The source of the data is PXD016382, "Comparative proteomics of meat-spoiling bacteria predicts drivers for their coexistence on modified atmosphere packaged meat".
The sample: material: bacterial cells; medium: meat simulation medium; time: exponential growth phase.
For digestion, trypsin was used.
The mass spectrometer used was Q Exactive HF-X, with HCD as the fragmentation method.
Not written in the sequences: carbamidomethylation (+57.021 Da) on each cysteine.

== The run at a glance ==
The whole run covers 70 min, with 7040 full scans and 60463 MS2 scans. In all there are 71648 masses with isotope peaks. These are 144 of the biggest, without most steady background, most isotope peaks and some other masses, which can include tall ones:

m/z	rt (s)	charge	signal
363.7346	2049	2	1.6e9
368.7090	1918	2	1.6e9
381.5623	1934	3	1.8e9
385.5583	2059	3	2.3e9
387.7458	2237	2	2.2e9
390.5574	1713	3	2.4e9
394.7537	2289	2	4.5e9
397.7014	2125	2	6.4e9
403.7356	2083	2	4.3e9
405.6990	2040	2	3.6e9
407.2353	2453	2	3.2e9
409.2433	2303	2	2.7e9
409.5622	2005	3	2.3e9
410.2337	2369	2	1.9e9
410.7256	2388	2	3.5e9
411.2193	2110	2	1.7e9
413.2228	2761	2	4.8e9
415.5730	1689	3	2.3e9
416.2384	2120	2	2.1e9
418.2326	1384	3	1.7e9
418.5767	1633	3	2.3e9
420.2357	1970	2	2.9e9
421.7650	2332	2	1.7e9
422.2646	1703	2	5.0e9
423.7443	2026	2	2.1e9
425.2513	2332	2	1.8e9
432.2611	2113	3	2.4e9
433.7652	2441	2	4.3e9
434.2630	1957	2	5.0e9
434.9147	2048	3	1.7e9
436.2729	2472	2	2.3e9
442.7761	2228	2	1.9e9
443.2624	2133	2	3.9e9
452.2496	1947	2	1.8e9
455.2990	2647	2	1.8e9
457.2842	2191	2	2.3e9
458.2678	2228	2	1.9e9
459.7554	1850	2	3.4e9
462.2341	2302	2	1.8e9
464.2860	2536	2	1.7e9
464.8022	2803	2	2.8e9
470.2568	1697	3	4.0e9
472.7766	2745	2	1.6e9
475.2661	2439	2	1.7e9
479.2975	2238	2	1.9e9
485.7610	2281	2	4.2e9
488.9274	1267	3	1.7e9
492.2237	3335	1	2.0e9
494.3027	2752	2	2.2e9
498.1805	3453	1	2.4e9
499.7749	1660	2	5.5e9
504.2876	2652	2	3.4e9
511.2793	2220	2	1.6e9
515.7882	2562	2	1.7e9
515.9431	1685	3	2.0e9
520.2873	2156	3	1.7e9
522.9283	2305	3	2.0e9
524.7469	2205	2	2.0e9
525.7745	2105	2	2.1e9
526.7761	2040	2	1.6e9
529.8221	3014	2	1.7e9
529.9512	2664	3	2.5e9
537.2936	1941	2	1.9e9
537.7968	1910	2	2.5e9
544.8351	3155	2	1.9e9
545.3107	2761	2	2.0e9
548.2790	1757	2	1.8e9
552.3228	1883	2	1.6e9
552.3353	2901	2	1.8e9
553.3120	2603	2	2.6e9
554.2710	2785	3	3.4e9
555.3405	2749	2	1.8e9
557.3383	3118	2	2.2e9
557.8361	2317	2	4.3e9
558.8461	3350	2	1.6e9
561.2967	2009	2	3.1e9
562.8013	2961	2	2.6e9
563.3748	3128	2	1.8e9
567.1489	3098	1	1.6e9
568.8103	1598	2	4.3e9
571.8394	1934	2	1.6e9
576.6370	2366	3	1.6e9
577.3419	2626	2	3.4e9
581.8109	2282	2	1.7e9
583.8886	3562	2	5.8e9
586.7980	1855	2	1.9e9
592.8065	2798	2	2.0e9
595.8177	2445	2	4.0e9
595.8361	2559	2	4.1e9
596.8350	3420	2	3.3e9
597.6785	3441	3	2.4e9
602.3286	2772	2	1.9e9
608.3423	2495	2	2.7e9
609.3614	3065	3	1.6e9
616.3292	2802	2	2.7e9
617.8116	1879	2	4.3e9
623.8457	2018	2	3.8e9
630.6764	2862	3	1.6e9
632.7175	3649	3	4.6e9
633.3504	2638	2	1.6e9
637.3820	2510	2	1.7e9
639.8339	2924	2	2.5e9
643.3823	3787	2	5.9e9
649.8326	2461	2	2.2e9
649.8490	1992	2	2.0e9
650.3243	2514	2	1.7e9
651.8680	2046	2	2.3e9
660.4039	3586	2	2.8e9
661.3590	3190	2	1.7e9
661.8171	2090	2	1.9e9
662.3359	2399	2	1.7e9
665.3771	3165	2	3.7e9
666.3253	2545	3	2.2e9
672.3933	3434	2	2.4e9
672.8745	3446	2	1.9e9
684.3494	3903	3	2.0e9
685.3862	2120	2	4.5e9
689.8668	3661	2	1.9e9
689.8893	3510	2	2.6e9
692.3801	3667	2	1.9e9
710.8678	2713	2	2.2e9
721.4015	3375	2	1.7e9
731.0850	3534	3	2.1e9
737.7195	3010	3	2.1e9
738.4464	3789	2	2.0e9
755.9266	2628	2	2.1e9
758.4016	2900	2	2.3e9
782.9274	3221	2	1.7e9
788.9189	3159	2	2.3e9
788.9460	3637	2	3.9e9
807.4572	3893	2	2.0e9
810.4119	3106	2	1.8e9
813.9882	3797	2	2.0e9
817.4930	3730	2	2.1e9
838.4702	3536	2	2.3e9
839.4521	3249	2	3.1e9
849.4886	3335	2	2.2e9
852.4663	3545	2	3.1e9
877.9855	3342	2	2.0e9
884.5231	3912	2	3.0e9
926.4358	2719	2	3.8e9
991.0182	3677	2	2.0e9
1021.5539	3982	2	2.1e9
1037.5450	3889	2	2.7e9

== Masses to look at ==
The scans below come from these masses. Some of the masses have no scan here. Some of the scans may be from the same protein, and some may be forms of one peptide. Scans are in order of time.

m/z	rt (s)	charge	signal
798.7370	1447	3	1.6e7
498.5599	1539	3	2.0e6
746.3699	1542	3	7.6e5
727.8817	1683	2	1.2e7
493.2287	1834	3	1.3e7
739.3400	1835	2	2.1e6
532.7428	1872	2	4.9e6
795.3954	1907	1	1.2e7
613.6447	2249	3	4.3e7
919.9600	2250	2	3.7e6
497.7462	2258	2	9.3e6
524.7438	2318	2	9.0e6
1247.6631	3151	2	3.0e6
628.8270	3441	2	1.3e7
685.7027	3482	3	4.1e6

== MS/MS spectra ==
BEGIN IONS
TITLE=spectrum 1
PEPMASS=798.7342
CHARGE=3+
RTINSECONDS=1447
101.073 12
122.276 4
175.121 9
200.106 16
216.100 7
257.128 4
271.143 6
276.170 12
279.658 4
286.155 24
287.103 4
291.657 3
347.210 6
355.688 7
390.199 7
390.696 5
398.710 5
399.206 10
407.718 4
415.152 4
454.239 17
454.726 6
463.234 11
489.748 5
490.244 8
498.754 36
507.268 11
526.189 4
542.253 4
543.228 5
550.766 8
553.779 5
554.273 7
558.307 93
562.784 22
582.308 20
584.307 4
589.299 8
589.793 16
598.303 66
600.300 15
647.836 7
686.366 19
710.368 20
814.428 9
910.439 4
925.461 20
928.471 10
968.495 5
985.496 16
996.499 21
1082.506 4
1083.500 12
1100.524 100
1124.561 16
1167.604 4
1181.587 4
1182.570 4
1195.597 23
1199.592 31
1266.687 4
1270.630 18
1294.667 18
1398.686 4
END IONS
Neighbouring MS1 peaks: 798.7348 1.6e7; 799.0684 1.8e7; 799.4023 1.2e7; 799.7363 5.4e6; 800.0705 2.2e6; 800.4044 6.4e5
Best hit: REPAQQSQAQAVN(deam)GNQQPNATR (confident)
Protein: Cell division protein SepF (sepF, A0A1D2LWH4)
Marked peaks: 1100.524 -> y10, 558.307 -> y5, 598.303 -> b11(2+), 498.754 -> b9(2+), 1199.592 -> y11, 286.155 -> b2, 1195.597 -> b11, 562.784 -> b10(2+), 996.499 -> b9, 582.308 -> b5, 925.461 -> b8, 710.368 -> b6, 686.366 -> y6, 1270.630 -> y12, 1294.667 -> b12, 1124.561 -> b10, 589.793 -> b11-NH3(2+), 985.496 -> y9, 200.106 -> int. AQ, 600.300 -> y11(2+), 101.073 -> imm. Q, 276.170 -> y2, 1083.500 -> y10-NH3, 463.234 -> b8(2+), 399.206 -> b7(2+), 928.471 -> y8, 814.428 -> y7, 175.121 -> y1, 550.766 -> y10(2+), 490.244 -> b9-NH3(2+), 589.299 -> b11-H2O(2+), 216.100 -> int. QS, 647.836 -> b12(2+), 355.688 -> b6(2+), 390.199 -> b7-H2O(2+), 554.273 -> b10-NH3(2+), 271.143 -> y5-NH3(2+), 454.726 -> b8-NH3(2+), 347.210 -> y3, 553.779 -> b10-H2O(2+), 489.748 -> b9-H2O(2+), 398.710 -> y7-H2O(2+), 542.253 -> y10-NH3(2+), 1398.686 -> y13, 1167.604 -> a11, 1181.587 -> y11-H2O, 407.718 -> y7(2+), 287.103 -> int. N(deam)GN, 257.128 -> int. QQ, 1182.570 -> y11-NH3, 279.658 -> y5(2+), 910.439 -> b17-NH3(2+), 1082.506 -> y10-H2O, 291.657 -> b5(2+)

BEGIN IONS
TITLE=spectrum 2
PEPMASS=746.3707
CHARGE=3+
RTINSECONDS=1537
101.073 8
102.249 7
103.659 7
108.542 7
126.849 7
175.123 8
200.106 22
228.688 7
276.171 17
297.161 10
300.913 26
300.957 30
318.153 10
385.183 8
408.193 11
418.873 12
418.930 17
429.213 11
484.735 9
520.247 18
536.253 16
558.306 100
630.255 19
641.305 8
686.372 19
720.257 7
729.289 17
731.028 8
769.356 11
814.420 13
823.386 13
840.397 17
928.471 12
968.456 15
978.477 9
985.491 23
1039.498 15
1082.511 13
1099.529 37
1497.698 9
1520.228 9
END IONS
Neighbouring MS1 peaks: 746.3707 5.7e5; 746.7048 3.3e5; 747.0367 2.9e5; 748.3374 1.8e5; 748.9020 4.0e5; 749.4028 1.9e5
Against scan 1, this peptide measures about 157.09 Da lighter. The peaks in common include that scan's y1, y2, y5, y6, y7, y8 and y9.
Best hit: EPAQQSQAQAVNGNQQPNATR (confident)
Protein: Cell division protein SepF (sepF, A0A1D2LWH4)
Marked peaks: 558.306 -> y5, 1099.529 -> y10, 985.491 -> y9, 200.106 -> int. AQ, 686.372 -> y6, 840.397 -> b8, 276.171 -> y2, 536.253 -> b5-H2O, 1039.498 -> b10, 968.456 -> b9, 1082.511 -> y10-NH3, 814.420 -> y7, 928.471 -> y8, 408.193 -> b4-H2O, 769.356 -> b7, 297.161 -> int. PAQ, 484.735 -> y9-NH3(2+), 101.073 -> imm. Q, 175.123 -> y1, 641.305 -> b6

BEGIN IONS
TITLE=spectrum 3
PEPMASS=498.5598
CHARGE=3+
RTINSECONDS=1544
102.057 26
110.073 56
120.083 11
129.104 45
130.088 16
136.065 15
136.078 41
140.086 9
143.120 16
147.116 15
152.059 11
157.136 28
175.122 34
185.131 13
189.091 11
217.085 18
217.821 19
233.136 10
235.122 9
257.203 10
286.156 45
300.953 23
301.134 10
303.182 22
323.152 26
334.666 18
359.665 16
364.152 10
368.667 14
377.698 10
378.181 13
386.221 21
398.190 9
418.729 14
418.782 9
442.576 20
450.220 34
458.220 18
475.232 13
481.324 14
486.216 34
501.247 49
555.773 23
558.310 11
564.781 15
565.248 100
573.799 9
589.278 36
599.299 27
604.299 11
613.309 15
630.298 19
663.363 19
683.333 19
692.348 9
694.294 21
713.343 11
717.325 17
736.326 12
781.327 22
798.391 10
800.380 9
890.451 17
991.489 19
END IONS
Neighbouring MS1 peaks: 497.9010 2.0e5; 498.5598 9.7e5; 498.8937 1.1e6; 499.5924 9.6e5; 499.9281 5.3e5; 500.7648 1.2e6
Best hit: ANHYLNSEDM(ox)QR (confident)
Protein: DNA mismatch repair protein MutL (mutL, A0A2X0S420)
Marked peaks: 565.248 -> y4, 110.073 -> imm. H, 501.247 -> y4-CH4SO, 286.156 -> y2-NH3, 136.078 -> imm. Y, 175.122 -> y1, 450.220 -> y3, 486.216 -> b4, 599.299 -> b5, 102.057 -> imm. E, 323.152 -> b3, 303.182 -> y2, 781.327 -> y6, 386.221 -> y3-CH4SO, 694.294 -> y5, 630.298 -> y5-CH4SO, 458.220 -> a4, 717.325 -> y6-CH4SO, 713.343 -> b6, 800.380 -> b7

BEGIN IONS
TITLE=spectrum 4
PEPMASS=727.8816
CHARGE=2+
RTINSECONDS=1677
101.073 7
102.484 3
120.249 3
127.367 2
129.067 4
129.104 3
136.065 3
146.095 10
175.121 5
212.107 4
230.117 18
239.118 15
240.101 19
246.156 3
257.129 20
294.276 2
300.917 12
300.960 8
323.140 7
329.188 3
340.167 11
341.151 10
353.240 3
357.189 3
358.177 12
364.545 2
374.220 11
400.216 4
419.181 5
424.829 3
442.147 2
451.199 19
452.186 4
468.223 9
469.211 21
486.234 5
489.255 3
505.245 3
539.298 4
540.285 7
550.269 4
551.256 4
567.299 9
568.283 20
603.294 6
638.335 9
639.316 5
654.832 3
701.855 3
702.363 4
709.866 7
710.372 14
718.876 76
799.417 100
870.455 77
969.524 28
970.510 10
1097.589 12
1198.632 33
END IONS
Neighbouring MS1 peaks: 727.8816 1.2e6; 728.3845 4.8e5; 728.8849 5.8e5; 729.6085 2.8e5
Best hit: QQTQVAPVNDQAR (confident)
Protein: DNA mismatch repair protein MutL (mutL, A0A2X0S420)
Marked peaks: 799.417 -> y7, 870.455 -> y8, 718.876 -> p-H2O(2+), 1198.632 -> y11, 969.524 -> y9, 469.211 -> b4-NH3, 257.129 -> b2, 568.283 -> b5-NH3, 240.101 -> b2-NH3, 230.117 -> int. QT, 239.118 -> b2-H2O, 1097.589 -> y10, 358.177 -> b3, 374.220 -> y3, 340.167 -> b3-H2O, 341.151 -> b3-NH3, 638.335 -> b6-H2O, 468.223 -> b4-H2O, 567.299 -> b5-H2O, 540.285 -> y10-H2O(2+), 101.073 -> a1, 603.294 -> y5, 175.121 -> y1, 486.234 -> b4, 639.316 -> b6-NH3, 212.107 -> int. QT-H2O, 400.216 -> y7(2+), 702.363 -> y6, 329.188 -> int. TQV, 246.156 -> y2, 357.189 -> y3-NH3

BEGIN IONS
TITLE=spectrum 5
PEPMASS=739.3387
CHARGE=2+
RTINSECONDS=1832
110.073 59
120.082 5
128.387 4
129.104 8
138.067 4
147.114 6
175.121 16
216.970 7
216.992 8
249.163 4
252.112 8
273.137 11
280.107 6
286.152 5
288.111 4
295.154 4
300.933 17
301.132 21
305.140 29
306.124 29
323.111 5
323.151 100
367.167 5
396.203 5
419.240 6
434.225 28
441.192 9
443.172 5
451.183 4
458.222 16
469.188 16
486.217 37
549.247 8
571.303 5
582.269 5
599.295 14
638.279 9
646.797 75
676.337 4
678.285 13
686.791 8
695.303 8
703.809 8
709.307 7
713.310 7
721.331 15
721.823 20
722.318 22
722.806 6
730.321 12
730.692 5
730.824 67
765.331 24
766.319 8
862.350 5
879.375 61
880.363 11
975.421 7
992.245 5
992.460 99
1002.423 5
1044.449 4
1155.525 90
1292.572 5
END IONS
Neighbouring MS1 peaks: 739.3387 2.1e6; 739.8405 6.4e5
Relative to scan 3, the neutral mass is about 15.99 Da lighter. Shared peaks include that scan's b3, b4, b5 and y1. Shifted by that mass: that scan's y3 to 434.225, y4 to 549.247, y6 to 765.331.
Best hit: ANHYLNSEDMQR (confident)
Protein: DNA mismatch repair protein MutL (mutL, A0A2X0S420)
Marked peaks: 323.151 -> b3, 992.460 -> y8, 1155.525 -> y9, 646.797 -> y10(2+), 730.824 -> p-NH3(2+), 879.375 -> y7, 110.073 -> imm. H, 486.217 -> b4, 305.140 -> b3-H2O, 306.124 -> b3-NH3, 434.225 -> y3, 765.331 -> y6, 301.132 -> int. HY, 458.222 -> a4, 175.121 -> y1, 469.188 -> b4-NH3, 599.295 -> b5, 273.137 -> int. HY-CO, 638.279 -> y10-NH3(2+), 252.112 -> int. NH, 549.247 -> y4, 695.303 -> y11-NH3(2+), 862.350 -> y7-NH3, 571.303 -> a5, 582.269 -> b5-NH3, 286.152 -> y2-NH3, 1044.449 -> b9, 295.154 -> a3

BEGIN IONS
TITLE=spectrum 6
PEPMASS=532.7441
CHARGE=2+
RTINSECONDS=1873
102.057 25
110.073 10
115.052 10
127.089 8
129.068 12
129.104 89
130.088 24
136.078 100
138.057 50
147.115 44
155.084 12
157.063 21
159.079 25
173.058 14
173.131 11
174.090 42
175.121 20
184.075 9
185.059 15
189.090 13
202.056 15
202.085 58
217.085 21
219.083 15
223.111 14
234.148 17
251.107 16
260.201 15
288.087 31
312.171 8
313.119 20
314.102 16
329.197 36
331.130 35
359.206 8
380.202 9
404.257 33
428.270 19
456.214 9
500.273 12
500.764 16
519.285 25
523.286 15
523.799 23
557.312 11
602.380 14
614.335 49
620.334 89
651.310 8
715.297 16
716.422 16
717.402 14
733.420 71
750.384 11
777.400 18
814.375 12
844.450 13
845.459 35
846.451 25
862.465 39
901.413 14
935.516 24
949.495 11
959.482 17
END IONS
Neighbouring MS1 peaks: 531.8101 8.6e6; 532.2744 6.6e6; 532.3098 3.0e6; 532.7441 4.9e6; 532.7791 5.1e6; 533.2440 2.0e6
Best hit: YSVYEM(ox)EK (confident)
Protein: DNA mismatch repair protein MutL (mutL, A0A2X0S420)
Marked peaks: 136.078 -> imm. Y, 129.104 -> y1-H2O, 147.115 -> y1, 102.057 -> imm. E, 130.088 -> y1-NH3, 251.107 -> b2, 715.297 -> y5, 223.111 -> a2, 901.413 -> y7, 814.375 -> y6, 651.310 -> y5-CH4SO

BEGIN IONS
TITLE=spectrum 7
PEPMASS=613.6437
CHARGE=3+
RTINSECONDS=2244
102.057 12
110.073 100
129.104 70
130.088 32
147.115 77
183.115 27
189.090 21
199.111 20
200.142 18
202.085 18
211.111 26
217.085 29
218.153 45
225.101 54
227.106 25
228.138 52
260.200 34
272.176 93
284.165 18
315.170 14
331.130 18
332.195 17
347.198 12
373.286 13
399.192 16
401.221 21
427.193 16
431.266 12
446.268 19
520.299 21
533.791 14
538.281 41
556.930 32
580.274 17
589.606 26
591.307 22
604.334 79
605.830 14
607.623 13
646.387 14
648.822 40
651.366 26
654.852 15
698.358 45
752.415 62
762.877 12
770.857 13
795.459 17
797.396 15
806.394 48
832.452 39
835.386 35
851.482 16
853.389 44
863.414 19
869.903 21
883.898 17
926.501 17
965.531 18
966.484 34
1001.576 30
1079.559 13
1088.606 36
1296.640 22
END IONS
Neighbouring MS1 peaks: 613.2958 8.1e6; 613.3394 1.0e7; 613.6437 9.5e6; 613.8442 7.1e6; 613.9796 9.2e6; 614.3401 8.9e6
Best hit: INSEVDDTNVTLHEPR (confident)
Protein: Cell division protein SepF (sepF, A0A1D2LWH4)
Marked peaks: 110.073 -> imm. H, 272.176 -> y2, 752.415 -> y6, 228.138 -> b2, 806.394 -> y14(2+), 698.358 -> y12(2+), 538.281 -> y4, 648.822 -> y11(2+), 651.366 -> y5, 211.111 -> b2-NH3, 1296.640 -> y11, 591.307 -> y10(2+), 401.221 -> y3, 863.414 -> y15(2+), 331.130 -> int. NSE, 200.142 -> a2, 965.531 -> y8, 851.482 -> y7, 427.193 -> b4-NH3, 797.396 -> y14-H2O(2+), 315.170 -> b3, 533.791 -> y9(2+), 102.057 -> imm. E, 762.877 -> y13(2+)
Another precursor seems to contribute: HSGNNTLEIIK (2+), giving 147.115 -> y1, 225.101 -> b2, 260.200 -> y2, 373.286 -> y3, 853.389 -> b8, 966.484 -> b9, 1001.576 -> y9, 1079.559 -> b10, 1088.606 -> y10

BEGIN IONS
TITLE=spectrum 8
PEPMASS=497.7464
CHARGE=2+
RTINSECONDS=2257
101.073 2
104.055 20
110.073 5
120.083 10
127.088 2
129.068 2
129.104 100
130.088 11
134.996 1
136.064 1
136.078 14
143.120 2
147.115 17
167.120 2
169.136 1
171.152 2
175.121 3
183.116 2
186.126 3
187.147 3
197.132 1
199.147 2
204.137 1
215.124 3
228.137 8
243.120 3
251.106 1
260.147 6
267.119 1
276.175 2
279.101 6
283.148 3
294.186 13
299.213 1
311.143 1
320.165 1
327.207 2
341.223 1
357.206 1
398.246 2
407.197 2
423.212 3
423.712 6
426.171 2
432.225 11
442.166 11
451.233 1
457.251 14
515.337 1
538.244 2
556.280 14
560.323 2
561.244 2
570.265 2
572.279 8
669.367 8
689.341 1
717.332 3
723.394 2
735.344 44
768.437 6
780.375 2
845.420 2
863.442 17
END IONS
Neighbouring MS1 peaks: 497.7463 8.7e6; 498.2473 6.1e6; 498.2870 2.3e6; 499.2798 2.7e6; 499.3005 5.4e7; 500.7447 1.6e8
Best hit: MKYDYFK (confident)
Protein: DNA mismatch repair protein MutL (mutL, A0A2X0S420)
Marked peaks: 129.104 -> y1-H2O, 735.344 -> y5, 104.055 -> imm. M, 147.115 -> y1, 863.442 -> y6, 136.078 -> imm. Y, 457.251 -> y3, 294.186 -> y2, 442.166 -> int. YDY, 432.225 -> y6(2+), 130.088 -> y1-NH3, 120.083 -> imm. F, 572.279 -> y4, 279.101 -> int. YD, 260.147 -> b2, 423.712 -> y6-NH3(2+), 283.148 -> int. YF-CO, 423.212 -> b3, 717.332 -> y5-H2O, 243.120 -> b2-NH3, 276.175 -> y2-H2O, 538.244 -> b4, 426.171 -> int. DYF, 570.265 -> int. KYDY, 407.197 -> int. KYD, 311.143 -> int. YF, 251.106 -> int. YD-CO

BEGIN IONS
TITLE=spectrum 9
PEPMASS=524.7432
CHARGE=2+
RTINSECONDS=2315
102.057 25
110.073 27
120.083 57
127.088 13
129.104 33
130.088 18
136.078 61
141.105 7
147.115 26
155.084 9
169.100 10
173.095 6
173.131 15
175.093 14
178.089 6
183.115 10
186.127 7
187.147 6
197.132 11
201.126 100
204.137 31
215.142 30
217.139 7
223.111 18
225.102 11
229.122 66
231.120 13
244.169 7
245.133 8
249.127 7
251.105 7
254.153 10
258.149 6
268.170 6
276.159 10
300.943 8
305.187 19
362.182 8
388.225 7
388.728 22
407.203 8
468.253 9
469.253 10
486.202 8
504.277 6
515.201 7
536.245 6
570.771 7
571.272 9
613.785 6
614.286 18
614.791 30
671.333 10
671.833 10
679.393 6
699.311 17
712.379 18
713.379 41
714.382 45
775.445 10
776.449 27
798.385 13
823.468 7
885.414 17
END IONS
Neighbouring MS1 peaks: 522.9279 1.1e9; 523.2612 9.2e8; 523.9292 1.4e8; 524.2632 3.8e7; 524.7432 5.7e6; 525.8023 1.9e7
Compared with scan 6, this peptide measures about 16.00 Da lighter. Shared peaks include that scan's b2 and y1. Moved by the same mass: that scan's y5 to 699.311, y6 to 798.385, y7 to 885.414.
Best hit: YSVYEMEK (confident)
Protein: DNA mismatch repair protein MutL (mutL, A0A2X0S420)
Marked peaks: 136.078 -> imm. Y, 129.104 -> y1-H2O, 147.115 -> y1, 102.057 -> imm. E, 223.111 -> a2, 130.088 -> y1-NH3, 699.311 -> y5, 885.414 -> y7, 798.385 -> y6, 276.159 -> y2, 407.203 -> y3, 251.105 -> b2, 536.245 -> y4, 258.149 -> y2-H2O

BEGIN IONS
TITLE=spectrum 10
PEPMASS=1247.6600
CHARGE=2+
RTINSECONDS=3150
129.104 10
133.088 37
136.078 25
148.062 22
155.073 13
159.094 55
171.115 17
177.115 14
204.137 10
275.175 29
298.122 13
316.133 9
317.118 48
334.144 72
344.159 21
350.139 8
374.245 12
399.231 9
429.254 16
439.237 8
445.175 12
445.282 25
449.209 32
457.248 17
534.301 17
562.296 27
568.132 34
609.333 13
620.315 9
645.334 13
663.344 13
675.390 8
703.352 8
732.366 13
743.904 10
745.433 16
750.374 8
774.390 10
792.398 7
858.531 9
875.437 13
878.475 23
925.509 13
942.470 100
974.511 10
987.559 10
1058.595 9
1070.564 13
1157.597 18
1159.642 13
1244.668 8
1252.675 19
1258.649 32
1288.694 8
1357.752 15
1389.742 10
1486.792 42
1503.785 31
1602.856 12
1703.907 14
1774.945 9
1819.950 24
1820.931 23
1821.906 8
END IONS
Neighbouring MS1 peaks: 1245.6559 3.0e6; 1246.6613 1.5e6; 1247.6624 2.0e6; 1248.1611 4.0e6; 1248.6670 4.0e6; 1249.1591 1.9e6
Best hit: no peptide assigned

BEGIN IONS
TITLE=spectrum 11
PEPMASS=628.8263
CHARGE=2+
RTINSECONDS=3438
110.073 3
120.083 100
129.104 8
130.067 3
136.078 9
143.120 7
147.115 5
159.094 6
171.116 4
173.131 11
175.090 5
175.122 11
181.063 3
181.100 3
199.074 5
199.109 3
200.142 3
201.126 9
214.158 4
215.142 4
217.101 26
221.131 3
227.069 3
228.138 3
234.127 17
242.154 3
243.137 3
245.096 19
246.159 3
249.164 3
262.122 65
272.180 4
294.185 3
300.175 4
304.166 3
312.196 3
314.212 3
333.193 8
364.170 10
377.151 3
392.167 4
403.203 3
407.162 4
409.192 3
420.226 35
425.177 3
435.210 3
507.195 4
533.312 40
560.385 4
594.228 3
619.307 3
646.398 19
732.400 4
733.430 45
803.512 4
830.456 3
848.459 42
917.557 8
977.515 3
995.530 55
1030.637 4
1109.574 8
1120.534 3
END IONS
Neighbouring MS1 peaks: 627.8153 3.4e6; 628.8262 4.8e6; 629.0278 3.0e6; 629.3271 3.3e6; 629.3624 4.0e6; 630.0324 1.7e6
Best hit: FNFDSLISSAR (confident)
Protein: DNA mismatch repair protein MutL (mutL, A0A2X0S420)
Marked peaks: 120.083 -> imm. F, 262.122 -> b2, 995.530 -> y9, 733.430 -> y7, 848.459 -> y8, 533.312 -> y5, 420.226 -> y4, 245.096 -> b2-NH3, 646.398 -> y6, 234.127 -> a2, 173.131 -> int. SL-CO, 175.122 -> y1, 201.126 -> int. SL, 1109.574 -> y10, 333.193 -> y3, 392.167 -> b3-NH3, 507.195 -> b4-NH3, 594.228 -> b5-NH3, 977.515 -> y9-H2O, 246.159 -> y2, 830.456 -> y8-H2O, 314.212 -> int. SLI, 403.203 -> y4-NH3, 377.151 -> int. NFD, 409.192 -> b3
Another precursor seems to contribute: EDPTLLWINSGVATLKK (3+), giving 147.115 -> y1, 560.385 -> y5, 803.512 -> y8, 917.557 -> y9, 1030.637 -> y10

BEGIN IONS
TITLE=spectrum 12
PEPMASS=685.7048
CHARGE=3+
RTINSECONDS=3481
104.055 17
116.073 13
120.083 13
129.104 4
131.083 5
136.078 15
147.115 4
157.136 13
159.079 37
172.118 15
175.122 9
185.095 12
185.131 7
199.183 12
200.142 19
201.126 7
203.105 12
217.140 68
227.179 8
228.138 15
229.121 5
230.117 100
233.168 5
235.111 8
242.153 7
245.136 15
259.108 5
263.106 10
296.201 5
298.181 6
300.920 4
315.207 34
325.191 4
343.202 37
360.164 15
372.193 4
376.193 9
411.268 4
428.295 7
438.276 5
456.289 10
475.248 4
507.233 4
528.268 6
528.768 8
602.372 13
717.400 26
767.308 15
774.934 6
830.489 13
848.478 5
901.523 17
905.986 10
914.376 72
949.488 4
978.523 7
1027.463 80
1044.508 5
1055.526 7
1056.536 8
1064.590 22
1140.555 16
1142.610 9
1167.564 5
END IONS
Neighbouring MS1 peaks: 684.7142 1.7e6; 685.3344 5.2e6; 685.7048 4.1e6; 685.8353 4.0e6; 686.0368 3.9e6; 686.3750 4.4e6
Best hit: MIDFLSGNIYAIN(deam)GEIKR (confident)
Protein: Cell division protein SepF (sepF, A0A1D2LWH4)
Marked peaks: 217.140 -> a2, 717.400 -> y6, 1064.590 -> y9, 200.142 -> y3-NH3(2+), 901.523 -> y8, 104.055 -> imm. M, 360.164 -> b3, 136.078 -> imm. Y, 245.136 -> b2, 830.489 -> y7, 120.083 -> imm. F, 602.372 -> y5, 905.986 -> y16(2+), 175.122 -> y1, 376.193 -> int. IDF, 774.934 -> y14(2+), 848.478 -> y15(2+), 259.108 -> int. SGN, 372.193 -> int. LSGN, 507.233 -> b4

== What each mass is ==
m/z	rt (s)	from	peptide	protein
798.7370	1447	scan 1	REPAQQSQAQAVN(deam)GNQQPNATR	sepF
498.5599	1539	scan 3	ANHYLNSEDM(ox)QR	mutL
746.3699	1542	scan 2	EPAQQSQAQAVNGNQQPNATR	sepF
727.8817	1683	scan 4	QQTQVAPVNDQAR	mutL
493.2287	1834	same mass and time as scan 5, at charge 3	ANHYLNSEDMQR	mutL
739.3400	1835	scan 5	ANHYLNSEDMQR	mutL
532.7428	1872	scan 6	YSVYEM(ox)EK	mutL
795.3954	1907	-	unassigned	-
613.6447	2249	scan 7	INSEVDDTNVTLHEPR	sepF
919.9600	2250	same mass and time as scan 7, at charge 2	INSEVDDTNVTLHEPR	sepF
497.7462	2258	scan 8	MKYDYFK	mutL
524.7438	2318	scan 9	YSVYEMEK	mutL
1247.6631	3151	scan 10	unassigned	-
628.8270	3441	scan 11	FNFDSLISSAR	mutL
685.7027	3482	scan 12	MIDFLSGNIYAIN(deam)GEIKR	sepF

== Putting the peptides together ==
- Scans 1, 2, 7 and 12: 4 peptides of Cell division protein SepF (sepF, A0A1D2LWH4). These scans cover residues 32-53, 72-87 and 120-137 of its 165 residues.
- Scans 3, 4, 5, 6, 8, 9 and 11: 5 peptides of DNA mismatch repair protein MutL (mutL, A0A2X0S420). These scans cover residues 339-362, 462-468, 571-582 and 606-613 of its 619 residues.